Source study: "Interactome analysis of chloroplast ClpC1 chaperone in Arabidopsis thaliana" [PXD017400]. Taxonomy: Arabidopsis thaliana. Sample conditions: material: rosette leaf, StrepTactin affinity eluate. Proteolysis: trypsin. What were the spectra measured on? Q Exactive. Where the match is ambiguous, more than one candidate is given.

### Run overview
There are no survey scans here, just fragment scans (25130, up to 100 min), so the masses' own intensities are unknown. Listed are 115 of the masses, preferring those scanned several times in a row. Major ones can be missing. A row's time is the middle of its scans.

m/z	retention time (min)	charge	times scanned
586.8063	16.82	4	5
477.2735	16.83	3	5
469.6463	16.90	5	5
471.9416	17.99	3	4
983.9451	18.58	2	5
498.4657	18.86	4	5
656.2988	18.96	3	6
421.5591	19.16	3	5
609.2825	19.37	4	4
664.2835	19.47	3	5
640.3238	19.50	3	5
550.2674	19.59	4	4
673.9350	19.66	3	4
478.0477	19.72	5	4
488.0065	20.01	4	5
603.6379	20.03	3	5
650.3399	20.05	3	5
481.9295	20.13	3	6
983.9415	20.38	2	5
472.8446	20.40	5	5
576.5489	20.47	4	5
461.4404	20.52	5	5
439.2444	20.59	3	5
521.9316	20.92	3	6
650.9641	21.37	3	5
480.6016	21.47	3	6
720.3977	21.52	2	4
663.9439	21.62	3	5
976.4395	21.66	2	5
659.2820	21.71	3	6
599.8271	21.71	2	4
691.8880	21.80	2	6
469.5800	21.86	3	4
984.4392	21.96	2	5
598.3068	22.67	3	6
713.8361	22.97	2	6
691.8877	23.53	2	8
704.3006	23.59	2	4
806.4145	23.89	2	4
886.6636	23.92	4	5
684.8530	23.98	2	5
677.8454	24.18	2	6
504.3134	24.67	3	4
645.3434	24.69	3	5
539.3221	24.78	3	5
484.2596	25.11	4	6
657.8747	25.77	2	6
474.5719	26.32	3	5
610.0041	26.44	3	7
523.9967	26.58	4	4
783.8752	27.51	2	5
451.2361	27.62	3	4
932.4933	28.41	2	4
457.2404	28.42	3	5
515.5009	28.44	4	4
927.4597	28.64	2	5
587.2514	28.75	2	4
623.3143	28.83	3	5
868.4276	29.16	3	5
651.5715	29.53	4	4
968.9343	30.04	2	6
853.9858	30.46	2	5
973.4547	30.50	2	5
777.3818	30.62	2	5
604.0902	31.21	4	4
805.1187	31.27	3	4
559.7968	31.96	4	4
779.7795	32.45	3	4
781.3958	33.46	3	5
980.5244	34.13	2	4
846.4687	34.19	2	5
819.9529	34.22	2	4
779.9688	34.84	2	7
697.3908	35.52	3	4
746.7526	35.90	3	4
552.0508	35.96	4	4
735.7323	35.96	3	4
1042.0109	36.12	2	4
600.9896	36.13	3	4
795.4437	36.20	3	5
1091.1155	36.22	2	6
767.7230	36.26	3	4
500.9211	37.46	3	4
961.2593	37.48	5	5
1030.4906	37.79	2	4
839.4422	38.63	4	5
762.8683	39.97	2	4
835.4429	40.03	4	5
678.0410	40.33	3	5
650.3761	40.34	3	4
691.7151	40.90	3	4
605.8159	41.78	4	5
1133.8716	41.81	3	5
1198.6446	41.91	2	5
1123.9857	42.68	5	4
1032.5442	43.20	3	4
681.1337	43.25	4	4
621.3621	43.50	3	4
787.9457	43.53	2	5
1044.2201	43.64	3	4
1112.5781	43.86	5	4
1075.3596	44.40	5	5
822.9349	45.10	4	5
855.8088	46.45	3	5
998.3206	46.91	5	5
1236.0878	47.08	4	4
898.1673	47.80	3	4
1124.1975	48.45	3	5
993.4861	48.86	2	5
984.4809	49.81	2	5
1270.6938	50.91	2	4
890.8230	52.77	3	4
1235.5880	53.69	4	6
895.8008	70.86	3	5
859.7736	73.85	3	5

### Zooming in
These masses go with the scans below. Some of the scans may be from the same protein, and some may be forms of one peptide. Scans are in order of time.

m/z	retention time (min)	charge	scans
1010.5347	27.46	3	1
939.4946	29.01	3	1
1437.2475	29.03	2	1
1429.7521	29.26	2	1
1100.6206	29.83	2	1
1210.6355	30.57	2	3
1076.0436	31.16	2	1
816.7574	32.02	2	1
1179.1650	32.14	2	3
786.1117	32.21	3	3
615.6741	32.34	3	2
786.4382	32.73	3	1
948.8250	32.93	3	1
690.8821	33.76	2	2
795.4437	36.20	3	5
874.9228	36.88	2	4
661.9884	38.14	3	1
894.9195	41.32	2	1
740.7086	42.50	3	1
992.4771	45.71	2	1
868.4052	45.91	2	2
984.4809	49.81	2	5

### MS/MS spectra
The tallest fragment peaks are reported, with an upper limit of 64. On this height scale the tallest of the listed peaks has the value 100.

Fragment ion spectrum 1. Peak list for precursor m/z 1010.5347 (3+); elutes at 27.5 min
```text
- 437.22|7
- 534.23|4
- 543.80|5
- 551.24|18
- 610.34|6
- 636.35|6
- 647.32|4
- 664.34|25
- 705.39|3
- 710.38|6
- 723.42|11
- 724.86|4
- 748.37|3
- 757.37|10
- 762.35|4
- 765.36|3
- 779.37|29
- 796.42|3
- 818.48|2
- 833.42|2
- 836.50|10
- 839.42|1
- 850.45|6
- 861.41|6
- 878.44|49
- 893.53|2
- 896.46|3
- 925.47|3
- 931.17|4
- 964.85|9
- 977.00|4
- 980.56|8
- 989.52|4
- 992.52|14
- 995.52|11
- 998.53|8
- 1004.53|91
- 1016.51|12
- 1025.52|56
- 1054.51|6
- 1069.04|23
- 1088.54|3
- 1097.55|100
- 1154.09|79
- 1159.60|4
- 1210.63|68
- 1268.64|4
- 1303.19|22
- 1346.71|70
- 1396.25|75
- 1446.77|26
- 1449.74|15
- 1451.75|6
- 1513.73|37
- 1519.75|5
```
Annotation: y10^2 at 543.80 | y18^2 at 977.00 | y19^2 +P at 1025.52 | y20^2 +S at 1069.04 | y21^2 +G at 1097.55 | y22^2 +I at 1154.09 | y23^2 +L at 1210.63 | y24^2 +K[Carbamidomethyl] at 1303.19 | y25^2 +S at 1346.71 | y26^2 +V at 1396.25 | y26^3 at 931.17 | y27^2 +T at 1446.77 | y27^3 at 964.85 | b5 at 610.34 | b6 +L at 723.42 | b7 +I at 836.50 | b8 +G at 893.53 | b9 +S at 980.56 | y14-17 at 1519.75 | y19-18^2 at 1016.51 | y21-18^2 at 1088.54 | precursor-18^3 at 1004.53
Plausible peptides:
1. HTVSK[Carbamidomethyl]LIGSPPGYVGYTEGGQLTEAVRR (weak)
Source protein: Chaperone protein ClpC1, chloroplastic (CLPC1, Q9FI56) (or a close relative), if the peptide is right

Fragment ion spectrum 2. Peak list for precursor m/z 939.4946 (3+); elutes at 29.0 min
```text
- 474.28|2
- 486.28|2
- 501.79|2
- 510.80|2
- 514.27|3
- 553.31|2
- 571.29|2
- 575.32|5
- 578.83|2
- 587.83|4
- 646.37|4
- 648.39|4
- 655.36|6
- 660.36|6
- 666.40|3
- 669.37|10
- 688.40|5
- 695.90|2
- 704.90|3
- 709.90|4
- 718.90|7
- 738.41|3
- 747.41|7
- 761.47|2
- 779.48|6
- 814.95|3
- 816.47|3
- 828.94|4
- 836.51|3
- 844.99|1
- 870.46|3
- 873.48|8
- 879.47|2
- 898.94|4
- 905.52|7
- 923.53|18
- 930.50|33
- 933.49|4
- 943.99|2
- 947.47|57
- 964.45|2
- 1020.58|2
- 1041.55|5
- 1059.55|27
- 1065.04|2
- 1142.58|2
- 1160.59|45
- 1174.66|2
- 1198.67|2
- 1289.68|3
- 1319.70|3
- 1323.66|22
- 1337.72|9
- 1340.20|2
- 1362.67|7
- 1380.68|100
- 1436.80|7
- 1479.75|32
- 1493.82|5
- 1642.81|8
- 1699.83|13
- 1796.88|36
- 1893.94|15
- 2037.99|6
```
Annotation: y5 at 575.32 | y6 +L at 688.40 | y7 +Q at 816.47 | y8 +G at 873.48 | y9 +G at 930.50 | y10 +E at 1059.55 | y11 +T at 1160.59 | y12 +Y at 1323.66 | y13 +G at 1380.68 | y14 +V at 1479.75 | y15 +Y at 1642.81 | y16 +G at 1699.83 | y17 +P at 1796.88 | y17^2 at 898.94 | y18 +P at 1893.94 | y18^2 at 947.47 | y20 +GS at 2037.99 | y25^2 at 1289.68 | y26^2 +T at 1340.20 | b5 at 553.31 | b6 +L at 666.40 | b7 +I at 779.48 | b8 +G at 836.51 | b9 +S at 923.53 | b10 +P at 1020.58 | b10^2 at 510.80 | b12 +PG at 1174.66 | b12^2 at 587.83 | b13 +Y at 1337.72 | b13^2 at 669.37 | b14 +V at 1436.80 | b14^2 at 718.90 | b15 +G at 1493.82 | b15^2 at 747.41 | b16^2 +Y at 828.94 | b17^2 +T at 879.47 | b18^2 +E at 943.99 | b21^2 +GGQ at 1065.04 | y11-18 at 1142.58 | y13-18 at 1362.67 | b6-18 at 648.39 | b7-18 at 761.47 | b9-18 at 905.52 | b10-18^2 at 501.79 | b12-18^2 at 578.83 | b13-18^2 at 660.36 | b14-18^2 at 709.90 | b15-18^2 at 738.41 | b17-18^2 at 870.46 | precursor-18^3 at 933.49 | internal PPGYV at 514.27 | internal PPGYVG at 571.29
Plausible peptides:
1. HTVSKLIGSPPGYVGYTEGGQLTEAVR (very strong)
Source protein: Chaperone protein ClpC1, chloroplastic (CLPC1, Q9FI56) (or a close relative)

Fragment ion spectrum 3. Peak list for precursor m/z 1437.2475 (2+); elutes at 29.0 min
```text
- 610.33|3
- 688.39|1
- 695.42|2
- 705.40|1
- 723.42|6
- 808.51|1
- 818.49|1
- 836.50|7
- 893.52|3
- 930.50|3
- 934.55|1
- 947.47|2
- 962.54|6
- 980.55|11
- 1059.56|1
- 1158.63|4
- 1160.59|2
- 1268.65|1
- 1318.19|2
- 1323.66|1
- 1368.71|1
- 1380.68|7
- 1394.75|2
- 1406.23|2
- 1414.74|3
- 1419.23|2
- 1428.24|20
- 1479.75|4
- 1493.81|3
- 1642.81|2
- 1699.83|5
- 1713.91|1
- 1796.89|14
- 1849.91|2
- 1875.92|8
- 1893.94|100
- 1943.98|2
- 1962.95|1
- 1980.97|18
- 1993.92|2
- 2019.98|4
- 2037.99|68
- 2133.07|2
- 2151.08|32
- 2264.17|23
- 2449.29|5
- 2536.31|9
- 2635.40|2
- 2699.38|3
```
Against scan 2, the neutral mass is about 57.02 Da heavier. Shared peaks include that scan's y13, y14, y15, y16, y17, y18, y18^2 and y20. Moved by the same mass: scan 2's b5 to 610.33, b6 to 723.42, b7 to 836.50, b8 to 893.52, b9 to 980.55.
Annotation: y9 at 930.50 | y11 +TE at 1160.59 | y12 +Y at 1323.66 | y13 +G at 1380.68 | y14 +V at 1479.75 | y15 +Y at 1642.81 | y16 +G at 1699.83 | y17 +P at 1796.89 | y18 +P at 1893.94 | y18^2 at 947.47 | y19 +S at 1980.97 | y20 +G at 2037.99 | y21 +I at 2151.08 | y22 +L at 2264.17 | y23 +K[Carbamidomethyl] at 2449.29 | y24 +S at 2536.31 | y24^2 at 1268.65 | y25 +V at 2635.40 | y25^2 at 1318.19 | y26^2 +T at 1368.71 | b5 at 610.33 | b6 +L at 723.42 | b7 +I at 836.50 | b8 +G at 893.52 | b9 +S at 980.55 | b13 at 1394.75 | b14 +V at 1493.81 | b16 +GY at 1713.91 | b18 +TE at 1943.98 | b26 at 2699.38 | y18-18 at 1875.92 | y19-18 at 1962.95 | y20-18 at 2019.98 | y21-18 at 2133.07 | b6-18 at 705.40 | b7-18 at 818.49 | b9-18 at 962.54 | a6 at 695.42 | a7 at 808.51 | precursor-18^2 at 1428.24
Plausible peptides:
1. HTVSK[Carbamidomethyl]LIGSPPGYVGYTEGGQLTEAVR (strong)
Source protein: Chaperone protein ClpC1, chloroplastic (CLPC1, Q9FI56) (or a close relative)

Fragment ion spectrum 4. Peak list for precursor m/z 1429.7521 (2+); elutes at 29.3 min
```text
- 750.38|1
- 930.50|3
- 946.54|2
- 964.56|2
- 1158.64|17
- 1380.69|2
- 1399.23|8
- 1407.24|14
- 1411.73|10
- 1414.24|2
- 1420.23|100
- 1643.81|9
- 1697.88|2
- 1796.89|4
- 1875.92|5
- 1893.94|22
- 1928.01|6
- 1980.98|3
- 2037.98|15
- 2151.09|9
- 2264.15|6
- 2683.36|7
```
Against scan 3, this peptide measures about 14.99 Da lighter. Shared peaks include that scan's y9, y13, y17, y18, y19, y20, y21 and y22.
Annotation: y9 at 930.50 | y13 at 1380.69 | y17 at 1796.89 | y18 +P at 1893.94 | y19 +S at 1980.98 | y20 +G at 2037.98 | y21 +I at 2151.09 | y22 +L at 2264.15 | y18-18 at 1875.92
Plausible peptides:
1. [Acetyl]-HTVSKLIGSPPGYVGYTEGGQLTEAVR (moderate)
2. HTVSK[Acetyl]LIGSPPGYVGYTEGGQLTEAVR (very weak)
Too few site-determining ions to place the modification firmly.
Source protein: Chaperone protein ClpC1, chloroplastic (CLPC1, Q9FI56) (or a close relative)

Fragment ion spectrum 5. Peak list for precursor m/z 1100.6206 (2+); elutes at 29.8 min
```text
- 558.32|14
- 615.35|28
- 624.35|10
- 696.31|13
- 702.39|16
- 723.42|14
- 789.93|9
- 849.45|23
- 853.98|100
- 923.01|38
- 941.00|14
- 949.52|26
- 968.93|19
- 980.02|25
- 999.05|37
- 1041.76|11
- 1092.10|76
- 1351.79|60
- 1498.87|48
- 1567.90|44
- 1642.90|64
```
Annotation: y6 at 558.32 | y7 +G at 615.35 | y8 +S at 702.39 | y9 +F at 849.45 | y18^2 at 923.01 | y19^2 +N at 980.02 | b6 at 723.42 | b12 at 1351.79 | b13 +F at 1498.87 | b15 +SG at 1642.90 | b18^2 +PTG at 949.52 | b19^2 +V at 999.05 | b14-18 at 1567.90 | b18-17^2 at 941.00 | precursor-17^2 at 1092.10
Plausible peptides:
1. LKNPNRPIASFIFSGPTGVGK (strong)
Source protein: Chaperone protein ClpC1, chloroplastic (CLPC1, Q9FI56) (or a close relative)

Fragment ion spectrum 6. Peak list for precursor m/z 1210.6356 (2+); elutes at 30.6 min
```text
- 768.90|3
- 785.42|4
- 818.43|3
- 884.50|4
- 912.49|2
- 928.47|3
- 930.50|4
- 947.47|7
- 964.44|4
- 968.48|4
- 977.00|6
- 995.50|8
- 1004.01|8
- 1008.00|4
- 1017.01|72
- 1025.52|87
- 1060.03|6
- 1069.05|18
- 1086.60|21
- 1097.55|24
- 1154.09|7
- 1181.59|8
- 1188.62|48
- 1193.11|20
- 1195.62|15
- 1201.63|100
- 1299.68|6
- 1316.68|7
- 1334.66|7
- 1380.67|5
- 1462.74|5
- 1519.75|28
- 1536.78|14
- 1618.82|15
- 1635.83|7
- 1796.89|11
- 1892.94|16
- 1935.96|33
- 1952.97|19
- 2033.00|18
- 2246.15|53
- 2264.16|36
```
Annotation: y10 at 1086.60 | y12 +TE at 1316.68 | y14 +GY at 1536.78 | y14^2 at 768.90 | y15 +V at 1635.83 | y15^2 at 818.43 | y17^2 +GY at 928.47 | y18 +P at 1952.97 | y18^2 at 977.00 | y19^2 +P at 1025.52 | y20^2 +S at 1069.05 | y21^2 +G at 1097.55 | y22^2 +I at 1154.09 | b8 at 785.42 | b9 +V at 884.50 | b13 at 1334.66 | b22 at 2246.15 | y12-17 at 1299.68 | y13-17 at 1462.74 | y14-17 at 1519.75 | y15-17 at 1618.82 | y18-17 at 1935.96 | y18-17^2 at 968.48 | y19-17 at 2033.00 | y19-17^2 at 1017.01 | y20-18^2 at 1060.03 | precursor-18^2 at 1201.63
Plausible peptides:
1. LIGSPPGYVGYTEGGQLTEAVRR (very strong)
Source protein: Chaperone protein ClpC1, chloroplastic (CLPC1, Q9FI56) (or a close relative)

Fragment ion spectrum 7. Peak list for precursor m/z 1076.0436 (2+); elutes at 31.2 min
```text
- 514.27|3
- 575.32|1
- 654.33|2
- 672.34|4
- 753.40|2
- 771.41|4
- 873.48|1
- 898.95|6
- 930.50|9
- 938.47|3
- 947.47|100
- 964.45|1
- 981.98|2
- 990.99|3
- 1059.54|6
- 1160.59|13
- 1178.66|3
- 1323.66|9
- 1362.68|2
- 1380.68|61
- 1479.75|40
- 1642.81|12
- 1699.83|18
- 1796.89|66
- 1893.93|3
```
Against scan 2, the neutral mass is about 665.39 Da lighter. Recurring here: scan 2's y13, y14, y15, y16, y17, y17^2, y18 and y18^2. Moved by the same mass: scan 2's b13 to 672.34 (b7 here), b14 to 771.41 (b8 here).
Annotation: y5 at 575.32 | y8 +GQL at 873.48 | y9 +G at 930.50 | y10 +E at 1059.54 | y11 +T at 1160.59 | y12 +Y at 1323.66 | y13 +G at 1380.68 | y14 +V at 1479.75 | y15 +Y at 1642.81 | y16 +G at 1699.83 | y17 +P at 1796.89 | y17^2 at 898.95 | y18 +P at 1893.93 | y18^2 at 947.47 | y19^2 +S at 990.99 | b7 at 672.34 | b8 +V at 771.41 | y13-18 at 1362.68 | y18-18^2 at 938.47 | y19-18^2 at 981.98 | b7-18 at 654.33 | b8-18 at 753.40 | internal PPGYV at 514.27
Plausible peptides:
1. IGSPPGYVGYTEGGQLTEAVR (very strong)
Source protein: Chaperone protein ClpC1, chloroplastic (CLPC1, Q9FI56) (or a close relative)

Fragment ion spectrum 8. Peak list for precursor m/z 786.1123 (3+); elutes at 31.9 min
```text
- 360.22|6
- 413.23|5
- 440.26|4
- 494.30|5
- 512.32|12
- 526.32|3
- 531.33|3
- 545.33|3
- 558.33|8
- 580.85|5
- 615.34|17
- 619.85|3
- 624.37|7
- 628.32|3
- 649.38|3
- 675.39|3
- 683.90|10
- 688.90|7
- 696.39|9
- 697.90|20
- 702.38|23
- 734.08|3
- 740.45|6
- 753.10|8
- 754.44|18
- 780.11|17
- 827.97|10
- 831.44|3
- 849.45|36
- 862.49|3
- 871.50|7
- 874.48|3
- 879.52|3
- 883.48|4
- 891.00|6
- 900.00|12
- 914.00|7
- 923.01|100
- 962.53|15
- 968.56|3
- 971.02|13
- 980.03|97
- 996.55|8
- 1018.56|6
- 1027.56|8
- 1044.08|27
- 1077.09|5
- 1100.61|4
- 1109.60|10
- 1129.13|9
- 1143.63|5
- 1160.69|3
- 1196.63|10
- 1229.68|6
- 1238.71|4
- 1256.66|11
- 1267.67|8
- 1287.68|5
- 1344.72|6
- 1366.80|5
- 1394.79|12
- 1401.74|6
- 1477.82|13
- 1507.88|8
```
Against scan 5, the neutral mass is about 156.09 Da heavier. The peaks in common include scan 5's y6, y7, y8, y9, y18^2 and y19^2. Shifted by that mass, divided by the ion's charge: scan 5's b6 to 879.52 (b8 here), b12 to 1507.88 (b14 here), b18^2 to 1027.56 (b20^2 here), b19^2 to 1077.09 (b21^2 here).
Annotation: y6 at 558.33 | y7 +G at 615.34 | y8 +S at 702.38 | y9 +F at 849.45 | y10 +I at 962.53 | y11 +F at 1109.60 | y12 +S at 1196.63 | y13 +A at 1267.67 | y15 +PI at 1477.82 | y17^2 +NR at 874.48 | y18^2 +P at 923.01 | y19^2 +N at 980.03 | y20^2 +K at 1044.08 | y20^3 at 696.39 | y21^2 +L at 1100.61 | y21^3 at 734.08 | y22^2 +G at 1129.13 | b5 at 512.32 | b8 +PNR at 879.52 | b8^2 at 440.26 | b10^2 +PI at 545.33 | b11 +A at 1160.69 | b11^2 at 580.85 | b12^2 +S at 624.37 | b13 +F at 1394.79 | b13^2 at 697.90 | b14 +I at 1507.88 | b14^2 at 754.44 | b15^2 +F at 827.97 | b16^2 +S at 871.50 | b17^2 +G at 900.00 | b20^2 +PTG at 1027.56 | b21^2 +V at 1077.09 | y9-18 at 831.44 | y18-18^2 at 914.00 | y19-18^2 at 971.02 | b5-18 at 494.30 | b8-17 at 862.49 | b13-18^2 at 688.90 | b17-18^2 at 891.00 | b20-18^2 at 1018.56 | a13 at 1366.80 | precursor-18^3 at 780.11 | internal PNRPIA at 649.38
Plausible peptides:
1. VGLKNPNRPIASFIFSGPTGVGK (very strong)
Source protein: Chaperone protein ClpC1, chloroplastic (CLPC1, Q9FI56) (or a close relative)

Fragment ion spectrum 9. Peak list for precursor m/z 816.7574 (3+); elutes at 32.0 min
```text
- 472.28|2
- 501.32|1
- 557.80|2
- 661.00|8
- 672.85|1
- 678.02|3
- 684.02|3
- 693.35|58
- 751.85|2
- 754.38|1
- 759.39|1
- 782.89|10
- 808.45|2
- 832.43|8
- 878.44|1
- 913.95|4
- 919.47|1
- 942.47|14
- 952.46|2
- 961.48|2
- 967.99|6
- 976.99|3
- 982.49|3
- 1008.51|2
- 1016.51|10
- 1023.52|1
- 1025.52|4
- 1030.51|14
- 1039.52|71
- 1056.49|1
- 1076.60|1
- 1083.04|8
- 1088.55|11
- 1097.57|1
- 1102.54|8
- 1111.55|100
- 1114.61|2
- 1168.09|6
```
Relative to scan 6, the neutral mass is about 27.99 Da heavier. Shifted by that mass, divided by the ion's charge: scan 6's y14^2 to 782.89, y15^2 to 832.43, y17^2 to 942.47, y19^2 to 1039.52, y20^2 to 1083.04.
Annotation: y10^2 at 557.80 | y12^2 +TE at 672.85 | y13^2 +Y at 754.38 | y14^2 +G at 782.89 | y15^2 +V at 832.43 | y16^2 +Y at 913.95 | y17^2 +G at 942.47 | y19^2 +PP at 1039.52 | y20^2 +S at 1083.04 | y21^2 +G at 1111.55 | y22^2 +I at 1168.09 | y10-17 at 1097.57 | y18-17^2 at 982.49 | y19-18^2 at 1030.51 | y21-18^2 at 1102.54
Plausible peptides:
1. LIGSPPGYVGYTEGGQLT[Formyl]EAVRR (moderate)
Source protein: Chaperone protein ClpC1, chloroplastic (CLPC1, Q9FI56) (or a close relative), if the peptide is right

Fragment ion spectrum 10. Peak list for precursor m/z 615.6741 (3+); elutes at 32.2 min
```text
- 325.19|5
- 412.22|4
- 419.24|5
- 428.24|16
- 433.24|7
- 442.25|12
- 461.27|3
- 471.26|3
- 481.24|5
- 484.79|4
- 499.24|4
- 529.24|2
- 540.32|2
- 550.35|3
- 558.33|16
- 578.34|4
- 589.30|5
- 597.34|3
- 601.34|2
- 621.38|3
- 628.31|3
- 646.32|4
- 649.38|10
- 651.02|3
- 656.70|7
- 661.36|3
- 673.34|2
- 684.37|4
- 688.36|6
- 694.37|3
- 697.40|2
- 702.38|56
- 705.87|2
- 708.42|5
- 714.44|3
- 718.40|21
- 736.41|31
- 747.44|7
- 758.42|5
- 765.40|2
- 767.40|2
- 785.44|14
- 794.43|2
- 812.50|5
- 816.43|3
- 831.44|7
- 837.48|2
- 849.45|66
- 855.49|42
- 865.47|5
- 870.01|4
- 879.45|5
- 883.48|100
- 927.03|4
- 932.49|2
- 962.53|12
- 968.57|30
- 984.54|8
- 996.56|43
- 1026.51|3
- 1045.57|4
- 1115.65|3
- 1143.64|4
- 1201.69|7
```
Relative to scan 5, this peptide measures about 355.23 Da lighter. Shared peaks include scan 5's y6, y8 and y9. Moved by the same mass: scan 5's b12 to 996.56 (b9 here), b13 to 1143.64 (b10 here).
Annotation: y5 at 461.27 | y6 +P at 558.33 | y8 +SG at 702.38 | y9 +F at 849.45 | y10 +I at 962.53 | b5 at 578.34 | b6 +A at 649.38 | b7 +S at 736.41 | b8 +F at 883.48 | b8^2 at 442.25 | b9 +I at 996.56 | b10 +F at 1143.64 | y6-18 at 540.32 | y7-18 at 597.34 | y8-18 at 684.37 | y9-18 at 831.44 | b7-18 at 718.40 | b8-18 at 865.47 | b8-18^2 at 433.24 | a5 at 550.35 | a6 at 621.38 | a7 at 708.42 | a8 at 855.49 | a9 at 968.57 | a10 at 1115.65 | internal PTGVG at 412.22
Plausible peptides:
1. PNRPIASFIFSGPTGVGK (strong)
Source protein: Chaperone protein ClpC1, chloroplastic (CLPC1, Q9FI56) (or a close relative)

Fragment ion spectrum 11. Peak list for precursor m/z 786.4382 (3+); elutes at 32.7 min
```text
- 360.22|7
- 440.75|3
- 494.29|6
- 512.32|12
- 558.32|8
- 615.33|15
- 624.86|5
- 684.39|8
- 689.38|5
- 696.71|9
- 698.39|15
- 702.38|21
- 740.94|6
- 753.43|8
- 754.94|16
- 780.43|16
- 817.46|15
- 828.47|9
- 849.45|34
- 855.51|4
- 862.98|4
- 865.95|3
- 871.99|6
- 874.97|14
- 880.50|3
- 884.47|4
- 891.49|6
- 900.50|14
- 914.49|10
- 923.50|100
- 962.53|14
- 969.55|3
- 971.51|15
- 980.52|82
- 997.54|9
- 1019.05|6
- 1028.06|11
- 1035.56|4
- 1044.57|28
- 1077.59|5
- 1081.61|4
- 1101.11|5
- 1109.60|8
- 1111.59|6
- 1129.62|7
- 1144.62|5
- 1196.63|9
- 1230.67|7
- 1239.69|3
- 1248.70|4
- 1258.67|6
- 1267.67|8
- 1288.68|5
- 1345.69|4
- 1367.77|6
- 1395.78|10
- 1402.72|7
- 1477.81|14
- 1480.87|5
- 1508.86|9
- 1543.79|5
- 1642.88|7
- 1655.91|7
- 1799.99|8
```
Compared with scan 8, the neutral mass is about 0.98 Da heavier. The peaks in common include scan 8's y6, y8, y9, y10, y11, y12, y13 and y15. Moved by the same mass, divided by the ion's charge: that scan's b8 to 880.50, b8^2 to 440.75, b12^2 to 624.86, b13 to 1395.78, b13^2 to 698.39.
Annotation: y6 at 558.32 | y8 +SG at 702.38 | y9 +F at 849.45 | y10 +I at 962.53 | y11 +F at 1109.60 | y12 +S at 1196.63 | y13 +A at 1267.67 | y15 +PI at 1477.81 | y16^2 +R at 817.46 | y17^2 +N[Deamidated] at 874.97 | y18^2 +P at 923.50 | y19^2 +N at 980.52 | y20^2 +K at 1044.57 | y20^3 at 696.71 | y21^2 +L at 1101.11 | y22^2 +G at 1129.62 | b5 at 512.32 | b8 +PN[Deamidated]R at 880.50 | b8^2 at 440.75 | b12 at 1248.70 | b12^2 at 624.86 | b13 +F at 1395.78 | b13^2 at 698.39 | b14 +I at 1508.86 | b14^2 at 754.94 | b15 +F at 1655.91 | b15^2 at 828.47 | b16^2 +S at 871.99 | b17 +G at 1799.99 | b17^2 at 900.50 | b20^2 +PTG at 1028.06 | b21^2 +V at 1077.59 | y18-18^2 at 914.49 | y19-18^2 at 971.51 | y20-18^2 at 1035.56 | b13-18^2 at 689.38 | b16-18^2 at 862.98 | b17-18^2 at 891.49 | b20-18^2 at 1019.05 | a13 at 1367.77 | a14 at 1480.87 | precursor-18^3 at 780.43
Plausible peptides:
1. VGLKNPN[Deamidated]RPIASFIFSGPTGVGK (very strong)
Source protein: Chaperone protein ClpC1, chloroplastic (CLPC1, Q9FI56) (or a close relative)

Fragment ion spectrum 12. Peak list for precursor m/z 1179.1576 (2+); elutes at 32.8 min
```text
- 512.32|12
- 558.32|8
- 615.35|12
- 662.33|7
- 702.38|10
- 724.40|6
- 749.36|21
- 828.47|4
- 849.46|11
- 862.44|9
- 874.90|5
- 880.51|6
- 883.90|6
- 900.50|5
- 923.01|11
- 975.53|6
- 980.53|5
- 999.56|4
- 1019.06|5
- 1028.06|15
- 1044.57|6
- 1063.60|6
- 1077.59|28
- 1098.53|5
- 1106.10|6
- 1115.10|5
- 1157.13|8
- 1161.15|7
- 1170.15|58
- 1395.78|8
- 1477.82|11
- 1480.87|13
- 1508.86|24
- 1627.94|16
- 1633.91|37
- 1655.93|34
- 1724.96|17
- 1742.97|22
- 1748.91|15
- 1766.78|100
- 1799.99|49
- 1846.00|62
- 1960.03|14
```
Same neutral mass as scan 11, in a different charge state and at about the same time. The peaks in common include scan 11's b20^2, b21^2, y6, y8, y9, y15, y19^2 and y20^2.
Annotation: y6 at 558.32 | y7 +G at 615.35 | y8 +S at 702.38 | y9 +F at 849.46 | y15 at 1477.82 | y16 +R at 1633.91 | y17 +N[Deamidated] at 1748.91 | y18 +P at 1846.00 | y19 +N at 1960.03 | y19^2 at 980.53 | y20^2 +K at 1044.57 | b5 at 512.32 | b7 +PN[Deamidated] at 724.40 | b8 +R at 880.51 | b13 at 1395.78 | b14 +I at 1508.86 | b15 +F at 1655.93 | b15^2 at 828.47 | b16 +S at 1742.97 | b17 +G at 1799.99 | b17^2 at 900.50 | b19^2 +PT at 999.56 | b20^2 +G at 1028.06 | b21^2 +V at 1077.59 | b22^2 +G at 1106.10 | b16-18 at 1724.96 | b20-18^2 at 1019.06 | a14 at 1480.87 | a15 at 1627.94 | precursor-18^2 at 1170.15
Plausible peptides:
1. VGLKNPN[Deamidated]RPIASFIFSGPTGVGK (very strong)
Source protein: Chaperone protein ClpC1, chloroplastic (CLPC1, Q9FI56) (or a close relative)

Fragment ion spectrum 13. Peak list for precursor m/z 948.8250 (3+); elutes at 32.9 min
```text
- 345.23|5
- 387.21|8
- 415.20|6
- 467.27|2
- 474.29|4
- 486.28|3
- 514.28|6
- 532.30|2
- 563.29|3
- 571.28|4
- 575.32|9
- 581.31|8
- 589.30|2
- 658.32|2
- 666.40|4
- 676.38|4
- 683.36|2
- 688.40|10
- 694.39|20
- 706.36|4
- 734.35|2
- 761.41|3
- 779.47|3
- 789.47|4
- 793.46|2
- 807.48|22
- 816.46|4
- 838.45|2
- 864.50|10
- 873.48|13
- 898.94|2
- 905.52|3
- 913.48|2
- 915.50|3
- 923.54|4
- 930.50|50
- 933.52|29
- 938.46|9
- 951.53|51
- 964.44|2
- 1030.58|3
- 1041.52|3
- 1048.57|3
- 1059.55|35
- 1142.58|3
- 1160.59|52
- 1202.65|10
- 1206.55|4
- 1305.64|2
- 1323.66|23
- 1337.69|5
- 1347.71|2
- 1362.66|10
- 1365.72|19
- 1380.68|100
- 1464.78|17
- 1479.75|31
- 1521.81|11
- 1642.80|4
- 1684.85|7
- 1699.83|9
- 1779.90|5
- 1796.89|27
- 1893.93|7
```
Compared with scan 2, this peptide measures about 27.99 Da heavier. Recurring here: scan 2's y12, y13, y14, y15, y16, y17, y17^2 and y18. Shifted by that mass: that scan's b5 to 581.31, b6 to 694.39, b7 to 807.48, b8 to 864.50, b9 to 951.53.
Annotation: y5 at 575.32 | y6 +L at 688.40 | y7 +Q at 816.46 | y8 +G at 873.48 | y9 +G at 930.50 | y10 +E at 1059.55 | y11 +T at 1160.59 | y12 +Y at 1323.66 | y13 +G at 1380.68 | y14 +V at 1479.75 | y15 +Y at 1642.80 | y16 +G at 1699.83 | y17 +P at 1796.89 | y17^2 at 898.94 | y18 +P at 1893.93 | b5 at 581.31 | b6 +L at 694.39 | b7 +I at 807.48 | b8 +G at 864.50 | b9 +S at 951.53 | b10 +P at 1048.57 | b12 +PG at 1202.65 | b13 +Y at 1365.72 | b13^2 at 683.36 | b14 +V at 1464.78 | b15 +G at 1521.81 | b15^2 at 761.41 | b16 +Y at 1684.85 | y9-17 at 913.48 | y10-18 at 1041.52 | y11-18 at 1142.58 | y12-18 at 1305.64 | y13-18 at 1362.66 | y18-18^2 at 938.46 | b5-18 at 563.29 | b6-18 at 676.38 | b7-18 at 789.47 | b9-18 at 933.52 | b9-18^2 at 467.27 | b10-18 at 1030.58 | b13-18 at 1347.71 | a6 at 666.40 | a9 at 923.54 | internal PPGY at 415.20 | internal PPGYVG at 571.28
Plausible peptides:
1. HTVSK[Formyl]LIGSPPGYVGYTEGGQLTEAVR (strong)
Source protein: Chaperone protein ClpC1, chloroplastic (CLPC1, Q9FI56) (or a close relative)

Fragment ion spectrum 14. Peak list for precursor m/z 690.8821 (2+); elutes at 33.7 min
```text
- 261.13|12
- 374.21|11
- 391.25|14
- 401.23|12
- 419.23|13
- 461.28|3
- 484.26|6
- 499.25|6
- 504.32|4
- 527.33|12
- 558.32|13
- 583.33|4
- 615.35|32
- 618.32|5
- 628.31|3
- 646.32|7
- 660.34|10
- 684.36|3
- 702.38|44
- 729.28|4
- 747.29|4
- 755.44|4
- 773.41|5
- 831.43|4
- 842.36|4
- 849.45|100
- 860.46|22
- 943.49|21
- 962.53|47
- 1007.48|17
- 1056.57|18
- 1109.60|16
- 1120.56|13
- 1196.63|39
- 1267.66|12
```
Against scan 10, this peptide measures about 464.25 Da lighter. The peaks in common include that scan's y5, y6, y8, y9 and y10. Moved by the same mass: scan 10's b8 to 419.23 (b4 here).
Annotation: y5 at 461.28 | y6 +P at 558.32 | y7 +G at 615.35 | y8 +S at 702.38 | y9 +F at 849.45 | y10 +I at 962.53 | y11 +F at 1109.60 | y12 +S at 1196.63 | y13 +A at 1267.66 | b4 at 419.23 | y8-18 at 684.36 | y9-18 at 831.43
Plausible peptides:
1. IASFIFSGPTGVGK (very strong)
Source protein: Chaperone protein ClpC1, chloroplastic (CLPC1, Q9FI56) (or a close relative)

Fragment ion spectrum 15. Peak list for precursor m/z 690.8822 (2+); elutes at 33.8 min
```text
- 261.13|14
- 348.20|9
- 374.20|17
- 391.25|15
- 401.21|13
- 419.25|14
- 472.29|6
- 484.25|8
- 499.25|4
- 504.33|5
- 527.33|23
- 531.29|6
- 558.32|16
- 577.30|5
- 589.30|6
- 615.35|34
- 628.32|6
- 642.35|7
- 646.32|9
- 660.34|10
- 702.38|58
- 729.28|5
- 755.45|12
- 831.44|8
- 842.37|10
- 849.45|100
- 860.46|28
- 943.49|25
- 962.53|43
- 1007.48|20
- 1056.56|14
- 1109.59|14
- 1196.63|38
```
Same precursor as scan 14 and at about the same time. Shared peaks include scan 14's y6, y7, y8, y9, y10, y11 and y12.
Annotation: y6 at 558.32 | y7 +G at 615.35 | y8 +S at 702.38 | y9 +F at 849.45 | y10 +I at 962.53 | y11 +F at 1109.59 | y12 +S at 1196.63 | y9-18 at 831.44 | b4-18 at 401.21
Plausible peptides:
1. IASFIFSGPTGVGK (very strong)
Source protein: Chaperone protein ClpC1, chloroplastic (CLPC1, Q9FI56) (or a close relative)

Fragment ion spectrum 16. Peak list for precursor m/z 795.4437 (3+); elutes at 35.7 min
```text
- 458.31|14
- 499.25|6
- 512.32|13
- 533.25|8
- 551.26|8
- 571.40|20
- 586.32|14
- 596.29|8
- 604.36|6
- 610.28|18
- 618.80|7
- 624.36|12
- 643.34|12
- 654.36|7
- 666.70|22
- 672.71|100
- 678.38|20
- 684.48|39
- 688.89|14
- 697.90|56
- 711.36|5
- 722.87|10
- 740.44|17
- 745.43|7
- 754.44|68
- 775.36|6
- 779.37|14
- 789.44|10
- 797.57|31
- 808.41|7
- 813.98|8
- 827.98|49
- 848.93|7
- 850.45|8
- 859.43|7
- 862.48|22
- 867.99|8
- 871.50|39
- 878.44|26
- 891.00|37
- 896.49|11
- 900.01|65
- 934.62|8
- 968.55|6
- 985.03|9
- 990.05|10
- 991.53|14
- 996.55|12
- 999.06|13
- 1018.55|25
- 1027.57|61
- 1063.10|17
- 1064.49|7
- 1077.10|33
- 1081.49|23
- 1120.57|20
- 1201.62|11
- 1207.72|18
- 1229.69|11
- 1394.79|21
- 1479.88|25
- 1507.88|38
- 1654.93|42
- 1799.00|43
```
Annotation: none made
Plausible peptides: no reliable match

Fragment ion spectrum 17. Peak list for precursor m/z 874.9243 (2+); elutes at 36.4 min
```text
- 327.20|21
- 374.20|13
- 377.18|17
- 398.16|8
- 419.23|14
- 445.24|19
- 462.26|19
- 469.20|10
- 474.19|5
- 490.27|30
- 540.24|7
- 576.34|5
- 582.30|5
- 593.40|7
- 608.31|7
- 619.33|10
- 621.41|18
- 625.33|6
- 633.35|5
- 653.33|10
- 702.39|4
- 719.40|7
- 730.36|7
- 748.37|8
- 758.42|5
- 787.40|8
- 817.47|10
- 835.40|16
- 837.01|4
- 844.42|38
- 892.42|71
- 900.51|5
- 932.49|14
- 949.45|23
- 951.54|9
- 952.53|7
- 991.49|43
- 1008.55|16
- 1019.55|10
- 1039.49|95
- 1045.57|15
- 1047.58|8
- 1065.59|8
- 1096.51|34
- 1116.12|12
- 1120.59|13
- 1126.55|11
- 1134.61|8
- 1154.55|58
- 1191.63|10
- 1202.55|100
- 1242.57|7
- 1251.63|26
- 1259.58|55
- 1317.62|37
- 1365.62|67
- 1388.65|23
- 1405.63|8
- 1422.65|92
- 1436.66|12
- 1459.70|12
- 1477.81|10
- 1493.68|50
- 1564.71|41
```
Annotation: none made
Plausible peptides: no reliable match

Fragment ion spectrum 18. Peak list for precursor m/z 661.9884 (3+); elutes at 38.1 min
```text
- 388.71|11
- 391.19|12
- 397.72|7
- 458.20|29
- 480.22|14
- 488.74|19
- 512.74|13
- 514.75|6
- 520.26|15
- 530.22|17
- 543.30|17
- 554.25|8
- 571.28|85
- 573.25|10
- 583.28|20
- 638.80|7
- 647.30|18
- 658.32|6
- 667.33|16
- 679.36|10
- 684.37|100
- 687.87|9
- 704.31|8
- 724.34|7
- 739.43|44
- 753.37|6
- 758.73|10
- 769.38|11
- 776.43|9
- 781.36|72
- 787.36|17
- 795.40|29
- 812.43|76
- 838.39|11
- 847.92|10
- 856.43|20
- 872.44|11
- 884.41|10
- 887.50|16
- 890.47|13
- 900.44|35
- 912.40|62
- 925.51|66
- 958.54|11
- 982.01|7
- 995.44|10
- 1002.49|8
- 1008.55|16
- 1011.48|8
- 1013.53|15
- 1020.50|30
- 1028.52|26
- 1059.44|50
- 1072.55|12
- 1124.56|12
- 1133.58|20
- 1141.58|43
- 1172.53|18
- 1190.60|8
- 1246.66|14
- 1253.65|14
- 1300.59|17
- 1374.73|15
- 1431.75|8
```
Annotation: y4 at 458.20 | y5 +L at 571.28 | y6 +I at 684.37 | y7 +Q at 812.43 | y8 +L at 925.51 | y9 +M[Oxidation] at 1072.55 | b5 at 520.26 | b6 +F at 667.33 | b7 +N at 781.36 | b7^2 at 391.19 | b8 +M at 912.40 | b9 +M[Oxidation] at 1059.44 | b9^2 at 530.22 | b10 +L at 1172.53 | b11 +Q at 1300.59 | y7-17 at 795.40 | y7-18^2 at 397.72 | y9-64 at 1008.55 | y12-17^2 at 724.34 | b9-64 at 995.44 | a7 at 753.37 | a8 at 884.41 | internal PDVFNM at 704.31
Plausible peptides:
1. AHPDVFNMM[Oxidation]LQILED[Dehydrated]GR (weak)
2. AHPDVFNMM[Oxidation]LQILE[Dehydrated]DGR (very weak)
Too few site-determining ions to place the modification firmly.
Source protein: Chaperone protein ClpC1, chloroplastic (CLPC1, Q9FI56) (or a close relative)

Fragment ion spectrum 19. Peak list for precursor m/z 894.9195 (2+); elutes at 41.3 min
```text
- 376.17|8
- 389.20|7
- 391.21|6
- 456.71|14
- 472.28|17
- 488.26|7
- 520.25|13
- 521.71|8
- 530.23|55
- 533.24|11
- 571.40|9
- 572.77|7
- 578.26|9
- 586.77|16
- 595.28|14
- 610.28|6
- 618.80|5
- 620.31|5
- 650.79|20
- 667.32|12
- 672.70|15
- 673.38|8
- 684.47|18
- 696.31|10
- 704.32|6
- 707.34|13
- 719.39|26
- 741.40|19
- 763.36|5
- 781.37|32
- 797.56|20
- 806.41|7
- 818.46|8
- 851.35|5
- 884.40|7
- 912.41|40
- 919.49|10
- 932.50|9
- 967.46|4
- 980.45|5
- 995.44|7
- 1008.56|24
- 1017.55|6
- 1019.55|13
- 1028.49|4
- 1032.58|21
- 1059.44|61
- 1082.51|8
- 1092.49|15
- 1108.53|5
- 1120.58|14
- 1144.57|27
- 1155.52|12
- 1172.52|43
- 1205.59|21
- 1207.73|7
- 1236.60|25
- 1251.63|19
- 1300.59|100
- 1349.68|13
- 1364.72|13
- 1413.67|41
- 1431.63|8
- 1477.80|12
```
Annotation: y3 +LED at 376.17 | b5 at 520.25 | b6 +F at 667.32 | b7 +N at 781.37 | b8 +M at 912.41 | b9 +M[Oxidation] at 1059.44 | b9^2 at 530.23 | b10 +L at 1172.52 | b10^2 at 586.77 | b11 +Q at 1300.59 | b11^2 at 650.79 | b12 +I at 1413.67 | b12^2 at 707.34 | y10-64 at 1205.59 | b7-18 at 763.36 | b9-64 at 995.44 | b9-17^2 at 521.71 | b10-64 at 1108.53 | b10-17^2 at 578.26 | b12-64 at 1349.68 | a8 at 884.40
Plausible peptides:
1. AHPDVFNMM[Oxidation]LQILED (very strong)
Source protein: Chaperone protein ClpC1, chloroplastic (CLPC1, Q9FI56) (or a close relative)

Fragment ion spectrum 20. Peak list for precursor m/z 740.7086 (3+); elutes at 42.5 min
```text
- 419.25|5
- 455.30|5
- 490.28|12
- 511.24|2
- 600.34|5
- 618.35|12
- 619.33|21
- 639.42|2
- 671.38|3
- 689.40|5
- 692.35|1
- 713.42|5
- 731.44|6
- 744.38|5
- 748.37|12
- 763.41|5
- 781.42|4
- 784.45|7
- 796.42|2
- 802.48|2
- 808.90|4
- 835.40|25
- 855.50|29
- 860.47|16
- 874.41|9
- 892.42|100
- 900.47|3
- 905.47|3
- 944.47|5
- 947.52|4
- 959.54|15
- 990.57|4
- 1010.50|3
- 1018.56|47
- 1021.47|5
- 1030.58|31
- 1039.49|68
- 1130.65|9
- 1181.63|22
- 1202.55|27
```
Annotation: y3 +MIR at 419.25 | y4 +A at 490.28 | y5 +E at 619.33 | y6 +E at 748.37 | y7 +S at 835.40 | y8 +G at 892.42 | y9 +F at 1039.49 | y10 +Y at 1202.55 | b6 at 600.34 | b7 +L at 713.42 | b8 +A at 784.45 | b9 +A at 855.50 | b10 +Y at 1018.56 | b11 +Y at 1181.63 | y8-18 at 874.41 | y9-18 at 1021.47 | y9-18^2 at 511.24 | a10 at 990.57
Plausible peptides:
1. SELAKALAAYYFGSEEAMIR (very strong)
Source protein: Chaperone protein ClpC1, chloroplastic (CLPC1, Q9FI56) (or a close relative)

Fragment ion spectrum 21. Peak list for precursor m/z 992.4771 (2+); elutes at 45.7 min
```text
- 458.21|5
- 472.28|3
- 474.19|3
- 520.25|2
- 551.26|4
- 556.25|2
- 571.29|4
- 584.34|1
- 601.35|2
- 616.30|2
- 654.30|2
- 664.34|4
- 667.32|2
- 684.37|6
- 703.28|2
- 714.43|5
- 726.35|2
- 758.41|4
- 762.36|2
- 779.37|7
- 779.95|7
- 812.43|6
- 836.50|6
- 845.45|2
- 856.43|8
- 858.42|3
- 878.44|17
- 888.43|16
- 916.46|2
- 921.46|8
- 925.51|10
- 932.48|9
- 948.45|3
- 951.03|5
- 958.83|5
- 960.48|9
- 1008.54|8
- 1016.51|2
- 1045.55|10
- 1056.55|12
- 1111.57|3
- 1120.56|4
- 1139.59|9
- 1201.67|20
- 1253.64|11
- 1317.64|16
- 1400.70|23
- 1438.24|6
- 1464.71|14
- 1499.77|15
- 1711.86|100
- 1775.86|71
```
Against scan 19, the neutral mass is about 195.12 Da heavier. The peaks in common include scan 19's b5 and b6. Shifted by that mass: scan 19's y3 to 571.29 (y5 here).
Annotation: y4 at 458.21 | y5 +L at 571.29 | y6 +I at 684.37 | y7 +Q at 812.43 | y8 +L at 925.51 | y9 +M at 1056.55 | y11 +NM[Oxidation] at 1317.64 | y12 +F at 1464.71 | y15 +PDV at 1775.86 | y15^2 at 888.43 | b5 at 520.25 | b6 +F at 667.32 | y10-64 at 1139.59 | y11-64 at 1253.64 | y12-64 at 1400.70 | y13-64 at 1499.77 | y15-64 at 1711.86 | y15-64^2 at 856.43 | y16-17^2 at 948.45 | precursor-64^2 at 960.48
Plausible peptides:
1. AHPDVFNM[Oxidation]MLQILED[Dehydrated]GR (weak)
2. AHPDVFNM[Oxidation]MLQILE[Dehydrated]DGR (very weak)
Too few site-determining ions to place the modification firmly.
Source protein: Chaperone protein ClpC1, chloroplastic (CLPC1, Q9FI56) (or a close relative)

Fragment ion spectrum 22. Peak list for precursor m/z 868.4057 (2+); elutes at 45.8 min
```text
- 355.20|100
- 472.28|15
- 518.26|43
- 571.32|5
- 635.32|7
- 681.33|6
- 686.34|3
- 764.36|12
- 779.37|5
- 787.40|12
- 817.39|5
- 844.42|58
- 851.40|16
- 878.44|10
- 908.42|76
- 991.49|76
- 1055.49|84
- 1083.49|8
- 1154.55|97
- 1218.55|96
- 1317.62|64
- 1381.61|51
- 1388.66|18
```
Annotation: y5 at 635.32 | y6 +E at 764.36 | y7 +S at 851.40 | y8 +G at 908.42 | y9 +F at 1055.49 | y10 +Y at 1218.55 | y11 +Y at 1381.61 | b4 at 355.20 | b5 +Y at 518.26 | b6 +Y at 681.33 | y5-64 at 571.32 | y7-64 at 787.40 | y8-64 at 844.42 | y9-64 at 991.49 | y10-64 at 1154.55 | y11-64 at 1317.62 | y12-64 at 1388.66 | b10-18 at 1083.49
Plausible peptides:
1. [Formyl]-ALAAYYFGSEEAM[Oxidation]IR (strong)
Source protein: Chaperone protein ClpC1, chloroplastic (CLPC1, Q9FI56) (or a close relative)

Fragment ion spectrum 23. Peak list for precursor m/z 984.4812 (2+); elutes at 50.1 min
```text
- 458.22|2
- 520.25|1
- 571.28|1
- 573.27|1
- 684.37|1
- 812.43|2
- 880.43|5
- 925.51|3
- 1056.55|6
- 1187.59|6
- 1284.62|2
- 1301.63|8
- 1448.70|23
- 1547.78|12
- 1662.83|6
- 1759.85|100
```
Annotation: y5 at 571.28 | y6 +I at 684.37 | y7 +Q at 812.43 | y8 +L at 925.51 | y9 +M at 1056.55 | y10 +M at 1187.59 | y11 +N at 1301.63 | y12 +F at 1448.70 | y13 +V at 1547.78 | y15 +PD at 1759.85 | y15^2 at 880.43 | b5 at 520.25 | y11-17 at 1284.62 | internal PDVFN at 573.27
Plausible peptides:
1. AHPDVFNMMLQILED[Dehydrated]GR (weak)
2. AHPDVFNMMLQILE[Dehydrated]DGR (very weak)
Too few site-determining ions to place the modification firmly.
Source protein: Chaperone protein ClpC1, chloroplastic (CLPC1, Q9FI56) (or a close relative)

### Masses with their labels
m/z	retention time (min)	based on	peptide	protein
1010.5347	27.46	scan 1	HTVSK[Carbamidomethyl]LIGSPPGYVGYTEGGQLTEAVRR (only a guess)	CLPC1 (or a close relative), if the peptide is right
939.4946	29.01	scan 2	HTVSKLIGSPPGYVGYTEGGQLTEAVR	CLPC1 (or a close relative)
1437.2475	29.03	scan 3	HTVSK[Carbamidomethyl]LIGSPPGYVGYTEGGQLTEAVR	CLPC1 (or a close relative)
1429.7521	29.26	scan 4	[Acetyl]-HTVSKLIGSPPGYVGYTEGGQLTEAVR (site uncertain)	CLPC1 (or a close relative)
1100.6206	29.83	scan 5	LKNPNRPIASFIFSGPTGVGK	CLPC1 (or a close relative)
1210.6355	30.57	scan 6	LIGSPPGYVGYTEGGQLTEAVRR	CLPC1 (or a close relative)
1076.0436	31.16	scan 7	IGSPPGYVGYTEGGQLTEAVR	CLPC1 (or a close relative)
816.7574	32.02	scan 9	LIGSPPGYVGYTEGGQLT[Formyl]EAVRR (uncertain)	CLPC1 (or a close relative), if the peptide is right
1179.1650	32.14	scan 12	VGLKNPN[Deamidated]RPIASFIFSGPTGVGK	CLPC1 (or a close relative)
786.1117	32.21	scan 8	VGLKNPNRPIASFIFSGPTGVGK	CLPC1 (or a close relative)
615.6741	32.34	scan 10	PNRPIASFIFSGPTGVGK	CLPC1 (or a close relative)
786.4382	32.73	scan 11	VGLKNPN[Deamidated]RPIASFIFSGPTGVGK	CLPC1 (or a close relative)
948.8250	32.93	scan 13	HTVSK[Formyl]LIGSPPGYVGYTEGGQLTEAVR	CLPC1 (or a close relative)
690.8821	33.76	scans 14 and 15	IASFIFSGPTGVGK	CLPC1 (or a close relative)
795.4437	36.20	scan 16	unknown	-
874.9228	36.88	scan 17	unknown	-
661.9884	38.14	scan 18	AHPDVFNMM[Oxidation]LQILED[Dehydrated]GR (site uncertain)	CLPC1 (or a close relative)
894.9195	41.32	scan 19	AHPDVFNMM[Oxidation]LQILED	CLPC1 (or a close relative)
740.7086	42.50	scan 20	SELAKALAAYYFGSEEAMIR	CLPC1 (or a close relative)
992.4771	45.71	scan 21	AHPDVFNM[Oxidation]MLQILED[Dehydrated]GR (site uncertain)	CLPC1 (or a close relative)
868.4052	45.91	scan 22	[Formyl]-ALAAYYFGSEEAM[Oxidation]IR	CLPC1 (or a close relative)
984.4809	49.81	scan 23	AHPDVFNMMLQILED[Dehydrated]GR (site uncertain)	CLPC1 (or a close relative)

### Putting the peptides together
- Scans 2, 3, 4, 5, 6, 7, 8, 10, 11, 12, 13, 14, 15, 18, 19, 20, 21, 22 and 23: 11 peptides of Chaperone protein ClpC1, chloroplastic (CLPC1, Q9FI56). These scans cover residues 629-671, 681-708 and 722-738 of its 929 residues. Each could also come from a close relative. Scans 1 and 9 may belong here too.